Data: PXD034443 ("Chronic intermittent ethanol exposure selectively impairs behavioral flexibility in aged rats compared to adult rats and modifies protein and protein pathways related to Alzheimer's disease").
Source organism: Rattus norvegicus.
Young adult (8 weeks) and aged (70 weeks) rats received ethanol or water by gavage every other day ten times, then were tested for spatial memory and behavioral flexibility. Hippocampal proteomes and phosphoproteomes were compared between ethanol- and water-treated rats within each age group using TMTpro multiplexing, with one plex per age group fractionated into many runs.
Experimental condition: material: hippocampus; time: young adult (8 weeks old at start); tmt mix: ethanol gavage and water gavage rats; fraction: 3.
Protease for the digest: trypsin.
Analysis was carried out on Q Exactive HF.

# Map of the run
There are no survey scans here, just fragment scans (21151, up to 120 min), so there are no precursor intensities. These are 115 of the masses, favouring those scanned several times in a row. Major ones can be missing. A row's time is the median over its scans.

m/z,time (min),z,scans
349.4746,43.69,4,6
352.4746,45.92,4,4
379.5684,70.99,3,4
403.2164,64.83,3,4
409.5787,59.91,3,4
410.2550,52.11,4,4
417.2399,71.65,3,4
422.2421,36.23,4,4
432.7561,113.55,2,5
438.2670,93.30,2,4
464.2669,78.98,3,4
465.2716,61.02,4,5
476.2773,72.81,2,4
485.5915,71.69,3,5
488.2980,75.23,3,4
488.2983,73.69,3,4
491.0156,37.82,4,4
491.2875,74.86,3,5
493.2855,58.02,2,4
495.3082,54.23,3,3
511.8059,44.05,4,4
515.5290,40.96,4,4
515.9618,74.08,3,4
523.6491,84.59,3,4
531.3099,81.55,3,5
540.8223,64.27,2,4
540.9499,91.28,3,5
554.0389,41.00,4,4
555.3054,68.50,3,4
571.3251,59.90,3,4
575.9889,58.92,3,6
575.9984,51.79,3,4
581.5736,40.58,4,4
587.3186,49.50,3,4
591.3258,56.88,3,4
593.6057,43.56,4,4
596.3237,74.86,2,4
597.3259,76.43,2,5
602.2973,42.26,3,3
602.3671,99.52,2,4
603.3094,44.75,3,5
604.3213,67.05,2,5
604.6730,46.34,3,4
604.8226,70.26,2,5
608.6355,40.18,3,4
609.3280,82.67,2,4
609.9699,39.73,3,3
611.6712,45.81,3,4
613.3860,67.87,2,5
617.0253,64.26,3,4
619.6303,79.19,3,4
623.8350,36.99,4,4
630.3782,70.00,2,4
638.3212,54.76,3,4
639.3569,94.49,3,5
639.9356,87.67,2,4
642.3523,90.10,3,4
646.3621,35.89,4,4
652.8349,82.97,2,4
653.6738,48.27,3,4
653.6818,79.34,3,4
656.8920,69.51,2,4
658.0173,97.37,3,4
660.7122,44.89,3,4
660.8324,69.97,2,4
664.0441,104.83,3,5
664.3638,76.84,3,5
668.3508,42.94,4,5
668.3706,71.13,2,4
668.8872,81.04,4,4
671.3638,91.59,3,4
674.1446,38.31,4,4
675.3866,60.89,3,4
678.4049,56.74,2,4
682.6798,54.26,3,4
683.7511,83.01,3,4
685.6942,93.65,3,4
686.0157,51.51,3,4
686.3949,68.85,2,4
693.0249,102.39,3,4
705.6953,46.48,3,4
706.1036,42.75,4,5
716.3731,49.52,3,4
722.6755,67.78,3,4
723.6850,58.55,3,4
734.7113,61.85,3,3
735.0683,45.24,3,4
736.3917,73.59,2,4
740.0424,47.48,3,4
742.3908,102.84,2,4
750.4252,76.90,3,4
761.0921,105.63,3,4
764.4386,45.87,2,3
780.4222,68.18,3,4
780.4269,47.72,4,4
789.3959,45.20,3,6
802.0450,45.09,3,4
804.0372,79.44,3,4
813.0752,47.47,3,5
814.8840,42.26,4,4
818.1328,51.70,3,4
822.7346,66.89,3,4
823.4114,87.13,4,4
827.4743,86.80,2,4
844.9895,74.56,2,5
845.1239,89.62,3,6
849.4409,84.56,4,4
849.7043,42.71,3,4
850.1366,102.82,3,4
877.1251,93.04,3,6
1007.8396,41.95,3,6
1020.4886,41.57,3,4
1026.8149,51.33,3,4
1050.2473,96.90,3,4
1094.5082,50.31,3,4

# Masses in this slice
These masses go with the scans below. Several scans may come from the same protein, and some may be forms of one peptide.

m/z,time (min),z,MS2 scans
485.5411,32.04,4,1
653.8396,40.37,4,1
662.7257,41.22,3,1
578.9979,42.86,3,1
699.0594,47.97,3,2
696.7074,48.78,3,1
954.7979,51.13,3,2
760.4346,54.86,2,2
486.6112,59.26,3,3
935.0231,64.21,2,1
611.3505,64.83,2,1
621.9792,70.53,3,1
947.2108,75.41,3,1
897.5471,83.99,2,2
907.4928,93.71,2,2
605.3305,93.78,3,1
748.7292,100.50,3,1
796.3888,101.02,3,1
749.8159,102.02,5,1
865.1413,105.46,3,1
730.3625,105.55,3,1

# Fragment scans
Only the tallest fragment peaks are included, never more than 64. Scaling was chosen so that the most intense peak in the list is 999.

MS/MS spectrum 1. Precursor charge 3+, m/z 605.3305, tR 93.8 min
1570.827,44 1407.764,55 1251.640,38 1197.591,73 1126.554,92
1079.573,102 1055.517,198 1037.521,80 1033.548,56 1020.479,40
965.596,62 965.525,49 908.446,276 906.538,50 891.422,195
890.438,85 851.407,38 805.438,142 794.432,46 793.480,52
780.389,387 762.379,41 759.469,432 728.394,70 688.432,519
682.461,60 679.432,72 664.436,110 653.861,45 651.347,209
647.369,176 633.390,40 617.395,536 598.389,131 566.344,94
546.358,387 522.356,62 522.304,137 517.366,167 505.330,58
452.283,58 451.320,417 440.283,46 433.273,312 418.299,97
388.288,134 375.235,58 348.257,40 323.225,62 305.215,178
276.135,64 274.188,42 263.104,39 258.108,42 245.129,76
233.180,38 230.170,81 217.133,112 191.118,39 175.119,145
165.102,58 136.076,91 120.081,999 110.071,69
Fragment ions: 120.081 [immonium F] | 617.395 [b3] | 688.432 [b4] | 759.469 [b5] | 546.358 [b2] | 780.389 [y6] | 433.273 [b1] | 908.446 [y7] | 651.347 [y5] | 1055.517 [y8] | 891.422 [y7-17] | 305.215 [whole tag] | 175.119 [y1] | 522.304 [y4] | 1126.554 [y9] | 890.438 [y7-18] | 1197.591 [y10] | 276.135 [internal FQ] | 375.235 [y3] | 906.538 [b6] | 274.188 [y2] | 258.108 [internal QE] | 762.379 [y6-18]
Best hit: [+304.2071]-QLAAAFQEEFTVR
Chance of being right: 99%
Could also be: none
Protein: FMR1 autosomal homolog 2 (Fxr2, A0A8J8YNR6)

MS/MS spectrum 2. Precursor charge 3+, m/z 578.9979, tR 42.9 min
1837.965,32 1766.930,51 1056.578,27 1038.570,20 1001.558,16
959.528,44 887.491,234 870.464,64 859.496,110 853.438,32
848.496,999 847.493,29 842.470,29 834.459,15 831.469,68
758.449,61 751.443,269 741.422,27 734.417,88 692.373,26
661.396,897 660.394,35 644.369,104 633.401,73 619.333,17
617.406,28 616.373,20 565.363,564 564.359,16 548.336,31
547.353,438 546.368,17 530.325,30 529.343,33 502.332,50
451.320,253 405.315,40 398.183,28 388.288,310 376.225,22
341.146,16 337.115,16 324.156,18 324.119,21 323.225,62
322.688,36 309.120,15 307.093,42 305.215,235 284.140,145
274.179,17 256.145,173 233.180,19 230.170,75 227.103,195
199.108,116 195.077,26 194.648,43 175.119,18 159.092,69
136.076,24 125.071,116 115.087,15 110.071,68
Fragment ions: 848.496 [y4] | 661.396 [b3] | 565.363 [y2] | 547.353 [b2] | 751.443 [y3] | 451.320 [y1] | 305.215 [whole tag] | 887.491 [b5] | 227.103 [internal PE] | 256.145 [internal PW-28] | 284.140 [internal PW] | 199.108 [internal PE-28] | 859.496 [a5] | 644.369 [b3-17] | 734.417 [y3-17] | 633.401 [a3] | 159.092 [immonium W] | 831.469 [y4-17] | 870.464 [b5-17] | 758.449 [b4] | 959.528 [y5-18] | 405.315 [a1] | 322.688 [b3-17^2+] | 529.343 [b2-18] | 548.336 [y2-17] | 530.325 [b2-17] | 398.183 [internal PWN] | 741.422 [b4-17] | 1056.578 [y6-18] | 376.225 [y3^2+] | 324.156 [internal PEP] | 274.179 [b2^2+] | 341.146 [internal NPE]
Best hit: [+304.2071]-KNNPEPWNK[+304.2071]
Chance of being right: 80%
Could also be: K[+304.2071]NNPEPWNK[+304.2071] (confidence 15%)
Protein: Cytochrome c oxidase subunit NDUFA4 (Ndufa4, A6IDY9)

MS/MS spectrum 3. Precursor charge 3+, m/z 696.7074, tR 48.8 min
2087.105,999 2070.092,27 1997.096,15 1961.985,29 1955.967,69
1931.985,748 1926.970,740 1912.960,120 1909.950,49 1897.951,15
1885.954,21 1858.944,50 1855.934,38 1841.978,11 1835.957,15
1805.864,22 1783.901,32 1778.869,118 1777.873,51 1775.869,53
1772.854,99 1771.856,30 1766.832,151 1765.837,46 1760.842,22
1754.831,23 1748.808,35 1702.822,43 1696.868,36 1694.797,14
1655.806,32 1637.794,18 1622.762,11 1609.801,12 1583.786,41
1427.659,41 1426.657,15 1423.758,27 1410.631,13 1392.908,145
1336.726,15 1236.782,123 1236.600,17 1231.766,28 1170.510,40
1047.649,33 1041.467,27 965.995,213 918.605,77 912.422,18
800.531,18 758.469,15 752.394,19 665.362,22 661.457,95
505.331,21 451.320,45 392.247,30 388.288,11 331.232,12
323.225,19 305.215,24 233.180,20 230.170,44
Fragment ions: 1583.786 [y9] | 1047.649 [y5] | 1041.467 [b6] | 305.215 [whole tag] | 505.331 [b2] | 752.394 [b4] | 912.422 [b5] | 1336.726 [y7]
Best hit: [+304.2071]-ISSC[+57.0215]C[+57.0215]EFK[+304.2071]HRR
Chance of being right: 85%
Could also be: none
Protein: Glutamate-rich 3 (Erich3, A0A8I6G9B4)

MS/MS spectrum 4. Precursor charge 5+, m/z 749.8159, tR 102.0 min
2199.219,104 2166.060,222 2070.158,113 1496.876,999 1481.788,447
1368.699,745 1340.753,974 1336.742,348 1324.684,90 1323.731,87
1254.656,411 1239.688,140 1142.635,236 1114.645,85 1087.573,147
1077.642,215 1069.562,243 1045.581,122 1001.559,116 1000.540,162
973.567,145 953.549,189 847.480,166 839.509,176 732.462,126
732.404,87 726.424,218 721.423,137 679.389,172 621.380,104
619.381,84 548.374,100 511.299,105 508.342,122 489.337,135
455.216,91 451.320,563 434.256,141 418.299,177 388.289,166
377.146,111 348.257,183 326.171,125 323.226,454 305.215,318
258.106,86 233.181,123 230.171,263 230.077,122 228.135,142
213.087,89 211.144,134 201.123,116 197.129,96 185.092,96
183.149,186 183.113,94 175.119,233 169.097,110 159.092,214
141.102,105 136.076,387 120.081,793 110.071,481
Fragment ions: 110.071 [immonium H] | 305.215 [whole tag] | 1069.562 [b8-18] | 1142.635 [y12] | 175.119 [y1] | 679.389 [y7] | 847.480 [y9] | 1000.540 [b7] | 1087.573 [b8] | 434.256 [b6-18^2+] | 1239.688 [y13] | 1045.581 [y11] | 511.299 [y5]
Best hit: [+304.2071]-HGLSSVDSLPLDELPSTVQLLPPPTPAPAPAPAR
Chance of being right: 90%
Could also be: none
Protein: Proline-rich transmembrane protein 3 (Prrt3, D3ZWQ0)

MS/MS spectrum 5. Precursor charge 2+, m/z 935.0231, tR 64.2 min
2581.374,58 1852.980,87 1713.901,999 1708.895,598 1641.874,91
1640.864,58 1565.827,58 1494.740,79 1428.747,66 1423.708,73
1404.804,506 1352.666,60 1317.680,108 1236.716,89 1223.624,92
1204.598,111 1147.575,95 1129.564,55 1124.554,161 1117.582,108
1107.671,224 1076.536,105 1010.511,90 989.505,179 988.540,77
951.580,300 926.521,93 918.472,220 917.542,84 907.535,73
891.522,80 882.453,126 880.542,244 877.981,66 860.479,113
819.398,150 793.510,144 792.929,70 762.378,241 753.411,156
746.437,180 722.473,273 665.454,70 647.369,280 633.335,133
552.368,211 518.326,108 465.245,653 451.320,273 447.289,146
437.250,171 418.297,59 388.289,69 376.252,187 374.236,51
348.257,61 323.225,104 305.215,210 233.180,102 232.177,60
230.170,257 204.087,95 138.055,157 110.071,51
Fragment ions: 465.245 [b1] | 1404.804 [y12] | 951.580 [y7] | 451.320 [y1] | 722.473 [y4] | 880.542 [y6] | 762.378 [b4] | 1107.671 [y9] | 918.472 [b6] | 552.368 [y2] | 305.215 [whole tag] | 989.505 [b7] | 437.250 [a1] | 819.398 [b5] | 793.510 [y5] | 633.335 [b3] | 1204.598 [b10] | 1317.680 [b11] | 1076.536 [b8] | 1147.575 [b9] | 1236.716 [y10] | 665.454 [y3] | 1129.564 [b9-18]
Best hit: [+304.2071]-C[+57.0215]PAEGVASAGLTK[+304.2071]
Chance of being right: 99%
Could also be: none
Protein: Microtubule-associated serine/threonine-protein kinase 1 (Mast1, Q810W7)

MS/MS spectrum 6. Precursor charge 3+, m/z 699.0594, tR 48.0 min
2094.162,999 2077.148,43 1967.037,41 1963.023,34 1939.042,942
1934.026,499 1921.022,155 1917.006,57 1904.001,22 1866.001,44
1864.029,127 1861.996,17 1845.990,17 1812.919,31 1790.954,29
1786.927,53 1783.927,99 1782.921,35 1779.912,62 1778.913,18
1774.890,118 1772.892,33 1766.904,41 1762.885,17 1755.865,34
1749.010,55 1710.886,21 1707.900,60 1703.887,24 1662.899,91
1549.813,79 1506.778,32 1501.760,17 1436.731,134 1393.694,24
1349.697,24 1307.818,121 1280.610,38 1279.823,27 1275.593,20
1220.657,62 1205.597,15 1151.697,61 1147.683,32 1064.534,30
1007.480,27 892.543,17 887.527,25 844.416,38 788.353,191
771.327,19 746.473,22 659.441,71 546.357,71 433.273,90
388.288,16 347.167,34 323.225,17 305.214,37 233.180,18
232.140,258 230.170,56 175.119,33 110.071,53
Fragment ions: 232.140 [y2] | 788.353 [y7] | 1436.731 [y10] | 1864.029 [b11] | 1307.818 [b6] | 1662.899 [y12] | 433.273 [b1] | 1549.813 [y11] | 546.357 [b2] | 659.441 [b3] | 1220.657 [y8] | 1749.010 [b10] | 305.214 [whole tag] | 347.167 [y3] | 175.119 [y1] | 1279.823 [a6] | 1349.697 [y9] | 746.473 [b4] | 771.327 [y7-17]
Best hit: [+304.2071]-QLISEK[+304.2071]PSQEDGR
Chance of being right: 99%
Could also be: none
Protein: Guided entry of tail-anchored proteins factor CAMLG (Camlg, Q6DGG9)

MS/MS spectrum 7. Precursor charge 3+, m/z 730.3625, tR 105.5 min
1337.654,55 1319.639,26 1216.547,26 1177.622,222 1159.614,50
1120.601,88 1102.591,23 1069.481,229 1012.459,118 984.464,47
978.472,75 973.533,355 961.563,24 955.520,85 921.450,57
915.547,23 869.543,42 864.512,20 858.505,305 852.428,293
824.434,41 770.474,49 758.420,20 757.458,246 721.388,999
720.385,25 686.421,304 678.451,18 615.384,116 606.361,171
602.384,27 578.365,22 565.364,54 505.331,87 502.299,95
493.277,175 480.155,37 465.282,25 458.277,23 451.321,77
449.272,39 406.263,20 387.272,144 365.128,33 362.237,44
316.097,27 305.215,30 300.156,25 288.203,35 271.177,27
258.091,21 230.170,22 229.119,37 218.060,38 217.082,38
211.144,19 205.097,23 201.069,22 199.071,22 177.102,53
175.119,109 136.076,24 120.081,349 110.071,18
Fragment ions: 721.388 [b4] | 973.533 [y9] | 120.081 [immonium F] | 858.505 [y8] | 686.421 [y6] | 852.428 [b5] | 757.458 [y7] | 1069.481 [b7] | 1177.622 [y11] | 493.277 [b2] | 606.361 [b3] | 387.272 [y3] | 1012.459 [b6] | 615.384 [y5] | 175.119 [y1] | 502.299 [y4] | 1120.601 [y10] | 955.520 [y9-18] | 1337.654 [y12] | 177.102 [internal GF-28] | 1159.614 [y11-18] | 984.464 [a6] | 362.237 [b1] | 824.434 [a5] | 217.082 [internal DT] | 218.060 [internal C[+57.0215]G] | 480.155 [internal C[+57.0215]GFD] | 229.119 [internal LD] | 288.203 [y2] | 365.128 [internal C[+57.0215]GF] | 305.215 [whole tag] | 271.177 [y2-17] | 1216.547 [b8] | 1319.639 [y12-18] | 300.156 [internal ALD] | 465.282 [a2] | 205.097 [internal GF] | 1102.591 [y10-18] | 199.071 [internal DT-18] | 578.365 [a3]
Best hit: [+304.2071]-GMLDMC[+57.0215]GFDTAALDVIR
Chance of being right: 99%
Could also be: none
Protein: Ro60, Y RNA binding protein (Ro60, A0ABK0LK12)

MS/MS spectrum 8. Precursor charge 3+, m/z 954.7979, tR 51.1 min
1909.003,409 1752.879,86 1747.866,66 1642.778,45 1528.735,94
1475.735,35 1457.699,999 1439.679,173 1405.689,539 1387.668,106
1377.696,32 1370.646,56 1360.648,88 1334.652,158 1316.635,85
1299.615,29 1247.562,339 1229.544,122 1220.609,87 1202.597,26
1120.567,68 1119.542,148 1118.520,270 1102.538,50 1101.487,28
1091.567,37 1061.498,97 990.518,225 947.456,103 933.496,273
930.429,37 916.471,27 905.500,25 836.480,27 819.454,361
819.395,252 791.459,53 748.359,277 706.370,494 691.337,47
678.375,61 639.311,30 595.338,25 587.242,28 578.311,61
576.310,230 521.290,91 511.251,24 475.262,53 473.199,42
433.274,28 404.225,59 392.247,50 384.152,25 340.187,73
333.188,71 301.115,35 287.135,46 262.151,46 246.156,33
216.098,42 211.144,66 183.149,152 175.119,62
Fragment ions: 1457.699 [y15] | 1405.689 [b11] | 706.370 [b4] | 819.454 [b5] | 1247.562 [y13] | 748.359 [y8] | 933.496 [b6] | 1118.520 [y12] | 819.395 [y9] | 576.310 [y6] | 990.518 [b7] | 1439.679 [y15-18] | 1334.652 [b10] | 183.149 [internal PI-28] | 1229.544 [y13-18] | 1387.668 [b11-18] | 947.456 [y10] | 1061.498 [y11] | 1528.735 [y16] | 521.290 [b2] | 1360.648 [y14] | 1220.609 [b9] | 1316.635 [b10-18] | 340.187 [internal PIE] | 333.188 [y3] | 211.144 [internal PI] | 175.119 [y1] | 578.311 [b3] | 678.375 [a4] | 404.225 [y4] | 791.459 [a5] | 475.262 [y5] | 1102.538 [b8-17] | 392.247 [b1] | 691.337 [y7] | 287.135 [internal TNA] | 1642.778 [y17] | 216.098 [internal TN] | 930.429 [y10-17] | 301.115 [internal NGE] | 246.156 [y2] | 1377.696 [a11] | 639.311 [internal PIEGNQ] | 1101.487 [y12-17] | 916.471 [b6-17] | 1202.597 [b9-18] | 905.500 [a6] | 511.251 [internal PIEGN]
Best hit: [+304.2071]-SEGQLNGETNAPIEGNQAGDTAASAR
Chance of being right: 99%
Could also be: none
Protein: Protein SON (Son, F1MAQ7)

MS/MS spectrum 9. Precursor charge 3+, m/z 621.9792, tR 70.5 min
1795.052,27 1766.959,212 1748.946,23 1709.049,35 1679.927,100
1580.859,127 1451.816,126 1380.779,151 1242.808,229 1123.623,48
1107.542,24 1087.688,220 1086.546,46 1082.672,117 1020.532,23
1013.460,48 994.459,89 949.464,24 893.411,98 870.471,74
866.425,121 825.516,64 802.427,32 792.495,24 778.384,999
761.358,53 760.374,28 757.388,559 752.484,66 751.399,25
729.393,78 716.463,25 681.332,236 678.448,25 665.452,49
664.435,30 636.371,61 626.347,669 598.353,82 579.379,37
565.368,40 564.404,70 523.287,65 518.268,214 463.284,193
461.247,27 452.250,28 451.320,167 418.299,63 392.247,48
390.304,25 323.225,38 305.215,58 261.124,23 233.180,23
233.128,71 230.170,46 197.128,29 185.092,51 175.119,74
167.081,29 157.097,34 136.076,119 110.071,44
Fragment ions: 778.384 [y7] | 626.347 [b3] | 757.388 [b4] | 681.332 [y6] | 518.268 [y5] | 463.284 [b2] | 136.076 [immonium Y] | 893.411 [y8] | 994.459 [y9] | 598.353 [a3] | 729.393 [a4] | 175.119 [y1] | 870.471 [b5] | 233.128 [internal PY-28] | 305.215 [whole tag] | 761.358 [y7-17] | 392.247 [b1] | 1086.546 [b7] | 760.374 [y7-18] | 461.247 [y4] | 1107.542 [y10] | 261.124 [internal PY]
Best hit: [+304.2071]-SAYMLTDPYGSQAR
Chance of being right: 99%
Could also be: none
Protein: Proline-rich transmembrane protein 3 (Prrt3, D3ZWQ0)

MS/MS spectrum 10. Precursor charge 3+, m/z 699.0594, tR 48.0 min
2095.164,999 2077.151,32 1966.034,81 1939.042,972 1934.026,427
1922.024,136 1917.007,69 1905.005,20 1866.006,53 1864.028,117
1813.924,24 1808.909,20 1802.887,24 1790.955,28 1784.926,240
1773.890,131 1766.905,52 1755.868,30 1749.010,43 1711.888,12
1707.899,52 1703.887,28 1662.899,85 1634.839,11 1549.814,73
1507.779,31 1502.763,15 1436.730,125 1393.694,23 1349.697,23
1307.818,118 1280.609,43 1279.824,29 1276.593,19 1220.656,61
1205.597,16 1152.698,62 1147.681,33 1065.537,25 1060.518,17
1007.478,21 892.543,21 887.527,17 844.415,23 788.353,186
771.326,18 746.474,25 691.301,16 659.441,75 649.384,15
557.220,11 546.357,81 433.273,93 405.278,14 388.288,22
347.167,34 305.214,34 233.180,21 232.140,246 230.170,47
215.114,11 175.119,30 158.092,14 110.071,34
The same precursor as scan 6 and at about the same time. Shared peaks include that scan's y2, y3, y7, y8, y9, y10, y11 and y12.
Fragment ions: 2095.164 [precursor] | 232.140 [y2] | 788.353 [y7] | 1436.730 [y10] | 1307.818 [b6] | 1864.028 [b11] | 433.273 [b1] | 1662.899 [y12] | 546.357 [b2] | 659.441 [b3] | 1549.814 [y11] | 1220.656 [y8] | 1749.010 [b10] | 347.167 [y3] | 305.214 [whole tag] | 175.119 [y1] | 1279.824 [a6] | 746.474 [b4] | 1349.697 [y9] | 771.326 [y7-17] | 691.301 [y6] | 649.384 [internal SEK[+304.2071]] | 405.278 [a1] | 158.092 [y1-17] | 215.114 [y2-17] | 557.220 [internal PSQED]
Best hit: [+304.2071]-QLISEK[+304.2071]PSQEDGR
Chance of being right: 99%
Could also be: none
Protein: Guided entry of tail-anchored proteins factor CAMLG (Camlg, Q6DGG9)

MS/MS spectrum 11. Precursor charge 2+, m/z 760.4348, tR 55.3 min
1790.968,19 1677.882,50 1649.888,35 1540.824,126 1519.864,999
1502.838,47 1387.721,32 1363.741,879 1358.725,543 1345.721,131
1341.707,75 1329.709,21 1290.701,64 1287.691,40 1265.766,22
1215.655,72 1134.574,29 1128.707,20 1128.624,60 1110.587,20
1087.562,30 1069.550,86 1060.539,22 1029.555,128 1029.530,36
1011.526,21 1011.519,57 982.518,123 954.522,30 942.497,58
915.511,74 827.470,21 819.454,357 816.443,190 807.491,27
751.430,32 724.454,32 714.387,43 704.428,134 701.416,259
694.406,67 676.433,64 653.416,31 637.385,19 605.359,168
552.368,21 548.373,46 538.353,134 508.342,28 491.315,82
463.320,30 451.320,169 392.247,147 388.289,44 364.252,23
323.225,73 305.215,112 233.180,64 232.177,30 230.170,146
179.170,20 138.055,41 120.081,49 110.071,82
Fragment ions: 1519.864 [precursor] | 819.454 [b5] | 701.416 [y3] | 816.443 [y4] | 451.320 [y1] | 605.359 [b3] | 392.247 [b1] | 538.353 [y2] | 704.428 [b4] | 1029.555 [y6] | 982.518 [b6] | 305.215 [whole tag] | 1069.550 [b7] | 491.315 [b2] | 915.511 [y5] | 676.433 [a4] | 1128.624 [y7] | 751.430 [precursor-18^2+] | 954.522 [a6] | 463.320 [a2] | 364.252 [a1]
Best hit: [+304.2071]-SVNVDYSK[+304.2071]
Chance of being right: 99%
Could also be: none
Protein: Cytochrome c oxidase subunit NDUFA4 (Ndufa4, A6IDY9)

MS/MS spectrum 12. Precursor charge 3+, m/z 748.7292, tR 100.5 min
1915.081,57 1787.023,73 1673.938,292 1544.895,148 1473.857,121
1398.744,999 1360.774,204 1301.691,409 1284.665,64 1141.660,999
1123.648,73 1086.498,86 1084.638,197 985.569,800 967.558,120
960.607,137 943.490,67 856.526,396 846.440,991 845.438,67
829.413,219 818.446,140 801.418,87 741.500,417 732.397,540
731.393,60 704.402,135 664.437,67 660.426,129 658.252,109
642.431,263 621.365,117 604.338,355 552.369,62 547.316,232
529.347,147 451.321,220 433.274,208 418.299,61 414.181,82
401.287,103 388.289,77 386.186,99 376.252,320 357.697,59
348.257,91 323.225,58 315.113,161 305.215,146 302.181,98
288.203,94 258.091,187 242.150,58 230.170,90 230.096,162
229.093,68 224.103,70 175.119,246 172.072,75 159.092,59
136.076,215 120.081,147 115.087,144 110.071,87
Fragment ions: 1398.744 [y12] | 1141.660 [y10] | 846.440 [b6] | 985.569 [y8] | 732.397 [b5] | 741.500 [y6] | 1301.691 [y11] | 856.526 [y7] | 604.338 [b4] | 376.252 [b1] | 642.431 [y5] | 175.119 [y1] | 547.316 [b3] | 829.413 [b6-17] | 433.274 [b2] | 1084.638 [y9] | 258.091 [internal PC[+57.0215]] | 230.096 [internal PC[+57.0215]-28] | 315.113 [internal PC[+57.0215]G] | 529.347 [y4] | 305.215 [whole tag] | 818.446 [a6] | 704.402 [a5] | 967.558 [y8-18] | 658.252 [internal PC[+57.0215]GVED] | 401.287 [y3] | 288.203 [y2] | 348.257 [a1] | 1086.498 [b8-17] | 414.181 [internal PC[+57.0215]GV] | 172.072 [internal GN] | 1123.648 [y10-18] | 229.093 [internal GNG] | 943.490 [b7] | 1284.665 [y11-17] | 242.150 [internal LQ]
Best hit: [+304.2071]-AGNGQNPC[+57.0215]GVEDVLQLLR
Chance of being right: 99%
Could also be: none
Protein: E3 ubiquitin-protein ligase (Hectd1, D3ZLS5)

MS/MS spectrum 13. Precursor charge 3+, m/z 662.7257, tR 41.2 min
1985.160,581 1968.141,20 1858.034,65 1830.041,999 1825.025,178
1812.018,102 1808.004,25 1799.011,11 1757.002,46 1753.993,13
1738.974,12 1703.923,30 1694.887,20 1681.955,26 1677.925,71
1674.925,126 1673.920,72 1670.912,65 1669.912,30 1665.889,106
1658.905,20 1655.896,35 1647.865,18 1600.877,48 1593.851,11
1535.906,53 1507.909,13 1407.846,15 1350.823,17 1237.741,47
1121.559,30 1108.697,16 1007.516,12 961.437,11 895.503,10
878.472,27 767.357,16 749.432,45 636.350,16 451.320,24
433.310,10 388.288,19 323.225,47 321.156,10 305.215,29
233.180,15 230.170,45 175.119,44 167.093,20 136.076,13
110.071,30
Fragment ions: 1535.906 [b8] | 1237.741 [b5] | 749.432 [y6] | 175.119 [y1] | 1121.559 [y9] | 305.215 [whole tag] | 878.472 [y7] | 1350.823 [b6] | 636.350 [y5] | 1108.697 [b4] | 1407.846 [b7] | 1507.909 [a8] | 136.076 [immonium Y] | 1007.516 [y8] | 433.310 [b2^2+] | 321.156 [y2-17]
Best hit: K[+304.2071]K[+304.2071]NEELGQLYR
Chance of being right: 70%
Could also be: [+304.2071]-KK[+304.2071]NEELGQLYR (confidence 20%)
Protein: Pyridoxine-5'-phosphate oxidase (Pnpo, O88794)

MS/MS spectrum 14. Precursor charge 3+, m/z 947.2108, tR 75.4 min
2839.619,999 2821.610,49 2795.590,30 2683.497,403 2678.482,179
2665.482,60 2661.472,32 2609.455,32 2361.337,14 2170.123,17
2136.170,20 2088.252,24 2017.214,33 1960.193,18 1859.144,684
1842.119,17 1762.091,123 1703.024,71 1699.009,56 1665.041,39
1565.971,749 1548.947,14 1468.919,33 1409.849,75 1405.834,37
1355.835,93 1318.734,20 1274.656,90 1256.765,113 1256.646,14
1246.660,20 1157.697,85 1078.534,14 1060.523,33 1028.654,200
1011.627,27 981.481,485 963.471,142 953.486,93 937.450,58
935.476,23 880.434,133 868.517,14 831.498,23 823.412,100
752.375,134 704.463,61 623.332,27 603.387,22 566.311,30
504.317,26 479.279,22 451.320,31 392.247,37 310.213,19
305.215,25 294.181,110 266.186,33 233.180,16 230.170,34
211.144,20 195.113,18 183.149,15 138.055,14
Fragment ions: 2839.619 [precursor] | 1565.971 [y12] | 1859.144 [y15] | 981.481 [b8] | 1028.654 [y7] | 963.471 [b8-18] | 752.375 [b5] | 880.434 [b7] | 1762.091 [y14] | 1256.765 [y9] | 294.181 [internal PPV] | 823.412 [b6] | 1355.835 [y10] | 953.486 [a8] | 1274.656 [b11] | 1157.697 [y8] | 704.463 [y4] | 1665.041 [y13] | 392.247 [b1] | 2017.214 [y17] | 1060.523 [b9-18] | 1468.919 [y11] | 451.320 [y1] | 566.311 [b3] | 623.332 [b4] | 1011.627 [y7-17] | 504.317 [internal PPVPI] | 305.215 [whole tag] | 2088.252 [y18] | 603.387 [internal PPVPIV] | 479.279 [b2] | 2136.170 [b19] | 211.144 [internal PI] | 1246.660 [a11] | 310.213 [internal VPI] | 195.113 [internal PP] | 1960.193 [y16] | 1842.119 [y15-17] | 183.149 [internal PI-28] | 2361.337 [y21] | 1078.534 [b9] | 1256.646 [b11-18] | 1548.947 [y12-17]
Best hit: [+304.2071]-SSSGEAGTPPVPIVVEPARPGVK[+304.2071]
Chance of being right: 99%
Could also be: none
Protein: Microtubule-associated serine/threonine-protein kinase 1 (Mast1, Q810W7)

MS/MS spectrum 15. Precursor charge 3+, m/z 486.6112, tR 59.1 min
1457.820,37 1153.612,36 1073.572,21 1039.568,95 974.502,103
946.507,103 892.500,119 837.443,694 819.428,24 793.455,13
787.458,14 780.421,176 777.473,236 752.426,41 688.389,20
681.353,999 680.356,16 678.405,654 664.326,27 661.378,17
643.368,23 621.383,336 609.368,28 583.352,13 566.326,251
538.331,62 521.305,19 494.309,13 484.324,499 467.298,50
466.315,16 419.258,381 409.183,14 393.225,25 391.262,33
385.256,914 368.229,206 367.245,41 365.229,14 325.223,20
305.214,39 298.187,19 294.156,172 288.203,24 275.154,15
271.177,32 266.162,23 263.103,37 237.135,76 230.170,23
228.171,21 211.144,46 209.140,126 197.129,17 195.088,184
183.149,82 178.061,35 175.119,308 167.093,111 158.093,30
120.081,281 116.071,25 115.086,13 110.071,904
Fragment ions: 681.353 [b3] | 385.256 [y3] | 110.071 [immonium H] | 837.443 [b5] | 678.405 [y6] | 484.324 [y4] | 419.258 [b1] | 621.383 [y5] | 175.119 [y1] | 120.081 [immonium F] | 566.326 [b2] | 777.473 [y7] | 368.229 [y3-17] | 195.088 [internal GH] | 780.421 [b4] | 294.156 [internal VGH] | 209.140 [internal HV-28] | 892.500 [y8] | 167.093 [internal GH-28] | 946.507 [a6] | 974.502 [b6] | 1039.568 [y9] | 183.149 [internal PI-28] | 237.135 [internal HV] | 538.331 [a2] | 467.298 [y4-17] | 211.144 [internal PI] | 752.426 [a4] | 367.245 [y3-18] | 305.214 [whole tag] | 1457.820 [precursor] | 263.103 [internal FD] | 391.262 [a1] | 271.177 [y2-17] | 158.093 [y1-17] | 664.326 [b3-17] | 393.225 [internal VGHV] | 288.203 [y2] | 819.428 [b5-18] | 1073.572 [b7] | 661.378 [y6-17] | 197.129 [internal VP] | 466.315 [y4-18] | 409.183 [internal DVGH]
Best hit: [+304.2071]-NFDVGHVPIR
Chance of being right: 99%
Could also be: none
Protein: Methionine aminopeptidase 2 (Metap2, P38062)

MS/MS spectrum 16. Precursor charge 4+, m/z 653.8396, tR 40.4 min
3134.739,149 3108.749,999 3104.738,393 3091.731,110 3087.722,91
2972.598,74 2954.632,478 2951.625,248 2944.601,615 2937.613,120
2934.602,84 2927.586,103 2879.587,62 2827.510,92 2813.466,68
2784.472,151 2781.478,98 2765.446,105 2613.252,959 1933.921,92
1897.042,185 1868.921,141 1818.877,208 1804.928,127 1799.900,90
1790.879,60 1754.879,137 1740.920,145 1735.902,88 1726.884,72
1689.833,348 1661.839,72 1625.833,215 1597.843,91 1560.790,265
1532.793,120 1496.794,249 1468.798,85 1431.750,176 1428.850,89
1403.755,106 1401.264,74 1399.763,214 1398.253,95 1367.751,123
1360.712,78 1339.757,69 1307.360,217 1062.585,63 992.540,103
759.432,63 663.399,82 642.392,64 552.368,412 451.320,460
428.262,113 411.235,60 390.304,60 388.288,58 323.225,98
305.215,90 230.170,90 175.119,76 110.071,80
Fragment ions: 451.320 [y1] | 552.368 [y2] | 1689.833 [b13] | 1560.790 [b12] | 1496.794 [b12-64] | 1625.833 [b13-64] | 1818.877 [b14] | 1431.750 [b11] | 1868.921 [b15-64] | 1754.879 [b14-64] | 1367.751 [b11-64] | 1532.793 [a12] | 1403.755 [a11] | 305.215 [whole tag] | 663.399 [y3-17] | 110.071 [immonium H] | 1360.712 [b10] | 1661.839 [a13] | 1062.585 [b6] | 1790.879 [a14] | 390.304 [a1]
Best hit: [+304.2071]-IM[+15.9949]GFHRPGSGAEEENQTK[+304.2071]
Chance of being right: 90%
Could also be: none
Protein: Guided entry of tail-anchored proteins factor CAMLG (Camlg, Q6DGG9)

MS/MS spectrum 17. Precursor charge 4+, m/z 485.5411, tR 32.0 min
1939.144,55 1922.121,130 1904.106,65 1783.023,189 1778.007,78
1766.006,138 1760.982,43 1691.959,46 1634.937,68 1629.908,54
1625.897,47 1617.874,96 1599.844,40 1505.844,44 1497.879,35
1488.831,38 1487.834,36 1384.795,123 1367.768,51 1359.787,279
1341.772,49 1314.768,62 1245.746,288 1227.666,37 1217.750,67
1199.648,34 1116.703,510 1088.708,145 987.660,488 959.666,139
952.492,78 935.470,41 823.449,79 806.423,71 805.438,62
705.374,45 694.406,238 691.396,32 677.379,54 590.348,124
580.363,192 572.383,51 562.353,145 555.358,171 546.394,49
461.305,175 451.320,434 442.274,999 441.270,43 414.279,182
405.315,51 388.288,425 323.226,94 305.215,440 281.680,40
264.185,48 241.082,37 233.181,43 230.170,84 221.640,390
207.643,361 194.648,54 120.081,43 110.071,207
Fragment ions: 442.274 [b1] | 1116.703 [b4] | 987.660 [b3] | 305.215 [whole tag] | 451.320 [y1] | 221.640 [b1^2+] | 1245.746 [b5] | 1359.787 [b6] | 694.406 [y3] | 110.071 [immonium H] | 580.363 [y2] | 414.279 [a1] | 555.358 [b2] | 1088.708 [a4] | 562.353 [y2-18] | 959.666 [a3] | 1384.795 [y6] | 823.449 [y4] | 952.492 [y5] | 806.423 [y4-17] | 1217.750 [a5] | 805.438 [y4-18] | 1939.144 [precursor] | 677.379 [y3-17] | 1367.768 [y6-17] | 1341.772 [b6-18] | 546.394 [internal LK[+304.2071]] | 935.470 [y5-17] | 281.680 [y2-18^2+] | 1488.831 [b7] | 1497.879 [y7] | 691.396 [internal K[+304.2071]EE]
Best hit: [+304.2071]-HLK[+304.2071]EENEK[+304.2071]
Chance of being right: 99%
Could also be: none
Protein: Sperm antigen with calponin homology and coiled-coil domains 1 (Specc1, A0A0G2K5D7)

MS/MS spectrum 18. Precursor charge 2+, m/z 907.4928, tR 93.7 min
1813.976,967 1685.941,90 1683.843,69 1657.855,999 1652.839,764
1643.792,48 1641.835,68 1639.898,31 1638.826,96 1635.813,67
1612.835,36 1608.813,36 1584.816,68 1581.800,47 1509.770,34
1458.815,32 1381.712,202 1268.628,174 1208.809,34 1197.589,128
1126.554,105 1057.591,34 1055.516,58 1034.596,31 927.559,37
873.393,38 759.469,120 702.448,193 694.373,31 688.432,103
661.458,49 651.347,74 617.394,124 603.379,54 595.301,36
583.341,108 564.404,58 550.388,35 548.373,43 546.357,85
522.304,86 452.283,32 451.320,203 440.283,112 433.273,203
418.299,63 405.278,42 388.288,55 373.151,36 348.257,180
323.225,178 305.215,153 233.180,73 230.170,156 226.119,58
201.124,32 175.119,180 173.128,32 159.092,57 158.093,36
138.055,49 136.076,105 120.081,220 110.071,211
Same neutral mass as scan 1, in a different charge state and at about the same time. Recurring here: that scan's b4, b5, y1, y4, y5, y8, y9 and y10.
Fragment ions: 1813.976 [precursor] | 120.081 [immonium F] | 433.273 [b1] | 1381.712 [y12] | 175.119 [y1] | 1268.628 [y11] | 305.215 [whole tag] | 1197.589 [y10] | 617.394 [b3] | 759.469 [b5] | 1126.554 [y9] | 688.432 [b4] | 522.304 [y4] | 546.357 [b2] | 651.347 [y5] | 1055.516 [y8] | 405.278 [a1] | 158.093 [y1-17] | 1034.596 [b7]
Best hit: [+304.2071]-QLAAAFQEEFTVR
Chance of being right: 99%
Could also be: none
Protein: FMR1 autosomal homolog 2 (Fxr2, A0A8J8YNR6)

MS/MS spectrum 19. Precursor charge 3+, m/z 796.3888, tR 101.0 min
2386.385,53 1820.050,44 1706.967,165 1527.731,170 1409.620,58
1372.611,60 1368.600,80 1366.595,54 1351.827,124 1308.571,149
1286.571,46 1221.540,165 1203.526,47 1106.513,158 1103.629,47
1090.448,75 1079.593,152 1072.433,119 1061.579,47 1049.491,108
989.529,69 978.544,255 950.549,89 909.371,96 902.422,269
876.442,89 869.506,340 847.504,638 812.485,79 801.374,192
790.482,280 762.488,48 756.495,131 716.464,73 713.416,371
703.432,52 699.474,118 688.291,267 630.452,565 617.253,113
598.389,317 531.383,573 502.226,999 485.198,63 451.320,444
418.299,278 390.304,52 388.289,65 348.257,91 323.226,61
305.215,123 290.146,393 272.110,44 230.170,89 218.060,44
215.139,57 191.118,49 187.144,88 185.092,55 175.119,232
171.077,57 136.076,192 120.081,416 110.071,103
Fragment ions: 502.226 [y4] | 847.504 [b5] | 531.383 [b2] | 630.452 [b3] | 120.081 [immonium F] | 290.146 [y2] | 790.482 [b4] | 418.299 [b1] | 902.422 [y8] | 688.291 [y6] | 978.544 [b6] | 175.119 [y1] | 801.374 [y7] | 1221.540 [y11] | 1106.513 [y10] | 1079.593 [b7] | 1308.571 [y12] | 305.215 [whole tag] | 617.253 [y5] | 1049.491 [y9] | 950.549 [a6] | 187.144 [internal TI-28] | 485.198 [y4-17] | 1409.620 [y13] | 215.139 [internal TI] | 390.304 [a1] | 762.488 [a4] | 1203.526 [y11-18] | 1061.579 [b7-18] | 218.060 [internal C[+57.0215]G]
Best hit: [+304.2071]-LLVC[+57.0215]GMTSN[+0.9840]GFTIADPDDR
Chance of being right: 99%
Could also be: none
Protein: Ro60, Y RNA binding protein (Ro60, A0ABK0LK12)

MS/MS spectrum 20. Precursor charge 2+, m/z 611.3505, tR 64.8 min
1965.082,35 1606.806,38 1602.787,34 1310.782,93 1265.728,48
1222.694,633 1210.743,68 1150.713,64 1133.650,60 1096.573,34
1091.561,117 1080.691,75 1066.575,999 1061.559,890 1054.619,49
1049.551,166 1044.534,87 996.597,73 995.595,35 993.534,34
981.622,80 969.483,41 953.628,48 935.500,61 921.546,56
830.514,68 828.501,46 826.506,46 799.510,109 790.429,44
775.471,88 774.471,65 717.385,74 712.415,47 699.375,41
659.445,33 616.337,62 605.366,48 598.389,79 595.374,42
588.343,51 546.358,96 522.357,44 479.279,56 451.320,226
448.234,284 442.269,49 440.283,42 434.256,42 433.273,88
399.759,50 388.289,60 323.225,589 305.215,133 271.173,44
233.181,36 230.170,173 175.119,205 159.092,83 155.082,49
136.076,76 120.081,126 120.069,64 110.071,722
Fragment ions: 448.234 [y3] | 175.119 [y1] | 305.215 [whole tag] | 546.358 [b2] | 433.273 [b1] | 774.471 [b4] | 659.445 [b3]
Best hit: [+304.2071]-QLIDC[+57.0215]IR
Chance of being right: 90%
Could also be: none
Protein: E3 ubiquitin-protein ligase (Hectd1, D3ZLS5)

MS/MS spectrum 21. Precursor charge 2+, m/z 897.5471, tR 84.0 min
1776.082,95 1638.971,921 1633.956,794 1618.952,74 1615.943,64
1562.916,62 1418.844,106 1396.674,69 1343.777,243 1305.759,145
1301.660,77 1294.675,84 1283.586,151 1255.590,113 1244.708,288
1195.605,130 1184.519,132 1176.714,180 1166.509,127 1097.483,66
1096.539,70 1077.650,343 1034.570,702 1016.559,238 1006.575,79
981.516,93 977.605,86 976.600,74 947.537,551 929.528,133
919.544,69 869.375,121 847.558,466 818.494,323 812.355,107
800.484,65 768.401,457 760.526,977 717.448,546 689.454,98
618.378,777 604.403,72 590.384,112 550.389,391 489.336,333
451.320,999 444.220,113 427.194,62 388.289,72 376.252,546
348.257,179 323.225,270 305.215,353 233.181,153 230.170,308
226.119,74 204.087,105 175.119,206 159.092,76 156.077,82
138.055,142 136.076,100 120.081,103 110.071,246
Fragment ions: 451.320 [y1] | 760.526 [y4] | 618.378 [b3] | 1034.570 [b7] | 947.537 [b6] | 376.252 [b1] | 717.448 [b4] | 847.558 [y5] | 550.389 [y2] | 305.215 [whole tag] | 1077.650 [y7] | 489.336 [b2] | 818.494 [b5] | 1244.708 [b9] | 1343.777 [b10] | 1016.559 [b7-18] | 1176.714 [y8] | 348.257 [a1] | 1305.759 [y9] | 929.528 [b6-18] | 590.384 [a3] | 1418.844 [y10] | 689.454 [a4] | 977.605 [y6 iso1] | 1006.575 [a7] | 976.600 [y6] | 919.544 [a6] | 800.484 [b5-18]
Best hit: [+304.2071]-ALEVTESPLVK[+304.2071]
Chance of being right: 99%
Could also be: none
Protein: Sterol regulatory element-binding protein 2 (Srebf2, Q3T1I5)

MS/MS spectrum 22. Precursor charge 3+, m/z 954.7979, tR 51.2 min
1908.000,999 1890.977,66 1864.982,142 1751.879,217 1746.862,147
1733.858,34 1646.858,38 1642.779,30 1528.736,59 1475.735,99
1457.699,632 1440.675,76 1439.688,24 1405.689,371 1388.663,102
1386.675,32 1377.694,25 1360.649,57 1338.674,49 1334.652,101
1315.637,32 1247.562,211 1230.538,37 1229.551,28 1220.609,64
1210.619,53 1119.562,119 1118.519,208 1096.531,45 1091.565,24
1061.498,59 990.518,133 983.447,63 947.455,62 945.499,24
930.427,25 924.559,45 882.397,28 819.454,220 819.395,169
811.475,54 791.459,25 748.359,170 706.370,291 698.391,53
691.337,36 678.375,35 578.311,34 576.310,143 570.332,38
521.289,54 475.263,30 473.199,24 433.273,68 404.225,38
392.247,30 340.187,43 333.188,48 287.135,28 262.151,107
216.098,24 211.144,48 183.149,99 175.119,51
Same precursor as scan 8 and at about the same time. Shared peaks include scan 8's y10, y11, y12, y13, y14, y15, y16 and y17.
Fragment ions: 1457.699 [y15] | 1405.689 [b11] | 706.370 [b4] | 819.454 [b5] | 1247.562 [y13] | 1118.519 [y12] | 748.359 [y8] | 819.395 [y9] | 576.310 [y6] | 990.518 [b7] | 1119.562 [b8] | 1388.663 [b11-17] | 1334.652 [b10] | 183.149 [internal PI-28] | 1440.675 [y15-17] | 1220.609 [b9] | 947.455 [y10] | 1528.736 [y16] | 1061.498 [y11] | 1360.649 [y14] | 521.289 [b2] | 175.119 [y1] | 333.188 [y3] | 211.144 [internal PI] | 340.187 [internal PIE] | 404.225 [y4] | 1230.538 [y13-17] | 691.337 [y7] | 678.375 [a4] | 578.311 [b3] | 1642.779 [y17] | 475.263 [y5] | 392.247 [b1] | 1229.551 [y13-18] | 287.135 [internal TNA] | 1377.694 [a11] | 930.427 [y10-17] | 791.459 [a5] | 1091.565 [a8] | 1439.688 [y15-18] | 216.098 [internal TN]
Best hit: [+304.2071]-SEGQLNGETNAPIEGNQAGDTAASAR
Chance of being right: 99%
Could also be: none
Protein: Protein SON (Son, F1MAQ7)

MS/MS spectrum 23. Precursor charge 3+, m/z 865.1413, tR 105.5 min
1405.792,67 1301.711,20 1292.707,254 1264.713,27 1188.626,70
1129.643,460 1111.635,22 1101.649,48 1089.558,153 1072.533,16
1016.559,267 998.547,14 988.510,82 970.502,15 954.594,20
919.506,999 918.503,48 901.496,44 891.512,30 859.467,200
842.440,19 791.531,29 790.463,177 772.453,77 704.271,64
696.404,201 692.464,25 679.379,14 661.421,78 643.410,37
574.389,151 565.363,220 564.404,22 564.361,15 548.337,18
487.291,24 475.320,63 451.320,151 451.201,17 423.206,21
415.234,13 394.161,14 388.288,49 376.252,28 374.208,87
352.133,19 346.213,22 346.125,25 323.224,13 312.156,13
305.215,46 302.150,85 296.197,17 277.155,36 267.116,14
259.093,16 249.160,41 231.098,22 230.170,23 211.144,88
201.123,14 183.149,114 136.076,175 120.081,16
Fragment ions: 919.506 [b6] | 1129.643 [b8] | 1016.559 [b7] | 1292.707 [b9] | 565.363 [y2] | 696.404 [y3] | 859.467 [y4] | 790.463 [b5] | 136.076 [immonium Y] | 1089.558 [y6] | 451.320 [y1] | 574.389 [b3] | 183.149 [internal PI-28] | 211.144 [internal PI] | 374.208 [internal PIY] | 988.510 [y5] | 661.421 [b4] | 772.453 [b5-18] | 1188.626 [y7] | 1405.792 [b10] | 475.320 [b2] | 1101.649 [a8] | 305.215 [whole tag] | 901.496 [b6-18] | 249.160 [internal IY-28] | 643.410 [b4-18] | 277.155 [internal IY] | 891.512 [a6] | 376.252 [b1] | 1264.713 [a9] | 346.125 [internal SEE] | 487.291 [internal PIYI] | 1111.635 [b8-18] | 231.098 [internal TE] | 1301.711 [y8] | 842.440 [y4-17] | 548.337 [y2-17] | 1072.533 [y6-17] | 259.093 [internal EE] | 970.502 [y5-18] | 679.379 [y3-17] | 201.123 [internal VT] | 998.547 [b7-18] | 394.161 [internal TEY]
Best hit: [+304.2071]-AVVSEEPIYIVTEYMNK[+304.2071]
Chance of being right: 99%
Could also be: none
Protein: Proto-oncogene tyrosine-protein kinase Src (Src, Q9WUD9) (or a close relative)

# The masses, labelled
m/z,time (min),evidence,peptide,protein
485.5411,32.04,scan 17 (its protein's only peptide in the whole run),[+304.2071]-HLK[+304.2071]EENEK[+304.2071],Specc1 (rests on one peptide)
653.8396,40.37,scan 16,[+304.2071]-IM[+15.9949]GFHRPGSGAEEENQTK[+304.2071],Camlg
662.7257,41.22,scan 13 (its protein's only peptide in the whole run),K[+304.2071]K[+304.2071]NEELGQLYR (site uncertain),Pnpo (rests on one peptide)
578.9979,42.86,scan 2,[+304.2071]-KNNPEPWNK[+304.2071] (site uncertain),Ndufa4
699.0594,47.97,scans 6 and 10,[+304.2071]-QLISEK[+304.2071]PSQEDGR,Camlg
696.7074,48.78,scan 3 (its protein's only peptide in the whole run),[+304.2071]-ISSC[+57.0215]C[+57.0215]EFK[+304.2071]HRR,Erich3 (rests on one peptide)
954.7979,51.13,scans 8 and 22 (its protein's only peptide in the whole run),[+304.2071]-SEGQLNGETNAPIEGNQAGDTAASAR,Son (rests on one peptide)
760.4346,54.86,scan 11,[+304.2071]-SVNVDYSK[+304.2071],Ndufa4
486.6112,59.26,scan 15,[+304.2071]-NFDVGHVPIR,Metap2
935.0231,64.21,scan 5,[+304.2071]-C[+57.0215]PAEGVASAGLTK[+304.2071],Mast1
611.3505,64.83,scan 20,[+304.2071]-QLIDC[+57.0215]IR,Hectd1
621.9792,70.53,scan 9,[+304.2071]-SAYMLTDPYGSQAR,Prrt3
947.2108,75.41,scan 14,[+304.2071]-SSSGEAGTPPVPIVVEPARPGVK[+304.2071],Mast1
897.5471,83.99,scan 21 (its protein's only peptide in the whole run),[+304.2071]-ALEVTESPLVK[+304.2071],Srebf2 (rests on one peptide)
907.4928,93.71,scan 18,[+304.2071]-QLAAAFQEEFTVR,Fxr2
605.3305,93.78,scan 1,[+304.2071]-QLAAAFQEEFTVR,Fxr2
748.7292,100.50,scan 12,[+304.2071]-AGNGQNPC[+57.0215]GVEDVLQLLR,Hectd1
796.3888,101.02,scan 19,[+304.2071]-LLVC[+57.0215]GMTSN[+0.9840]GFTIADPDDR,Ro60
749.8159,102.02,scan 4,[+304.2071]-HGLSSVDSLPLDELPSTVQLLPPPTPAPAPAPAR,Prrt3
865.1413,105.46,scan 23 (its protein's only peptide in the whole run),[+304.2071]-AVVSEEPIYIVTEYMNK[+304.2071],Src (or a close relative) (rests on one peptide)
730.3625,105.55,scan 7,[+304.2071]-GMLDMC[+57.0215]GFDTAALDVIR,Ro60

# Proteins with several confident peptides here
- Scans 2 and 11: 2 peptides of Cytochrome c oxidase subunit NDUFA4 (Ndufa4, A6IDY9). These scans cover residues 48-56 and 67-74 of its 82 residues.
- Scans 4 and 9: 2 peptides of Proline-rich transmembrane protein 3 (Prrt3, D3ZWQ0). These scans cover residues 513-526 and 918-951 of its 978 residues.
- Scans 5 and 14: 2 peptides of Microtubule-associated serine/threonine-protein kinase 1 (Mast1, Q810W7). These scans cover residues 1425-1447 and 1547-1559 of its 1570 residues.
- Scans 6, 10 and 16: 2 peptides of Guided entry of tail-anchored proteins factor CAMLG (Camlg, Q6DGG9). These scans cover residues 45-62 and 167-179 of its 295 residues.
- Scans 7 and 19: 2 peptides of Ro60, Y RNA binding protein (Ro60, A0ABK0LK12). These scans cover residues 517-552 of its 559 residues.
- Scans 12 and 20: 2 peptides of E3 ubiquitin-protein ligase (Hectd1, D3ZLS5). These scans cover residues 365-371 and 1988-2005 of its 2610 residues.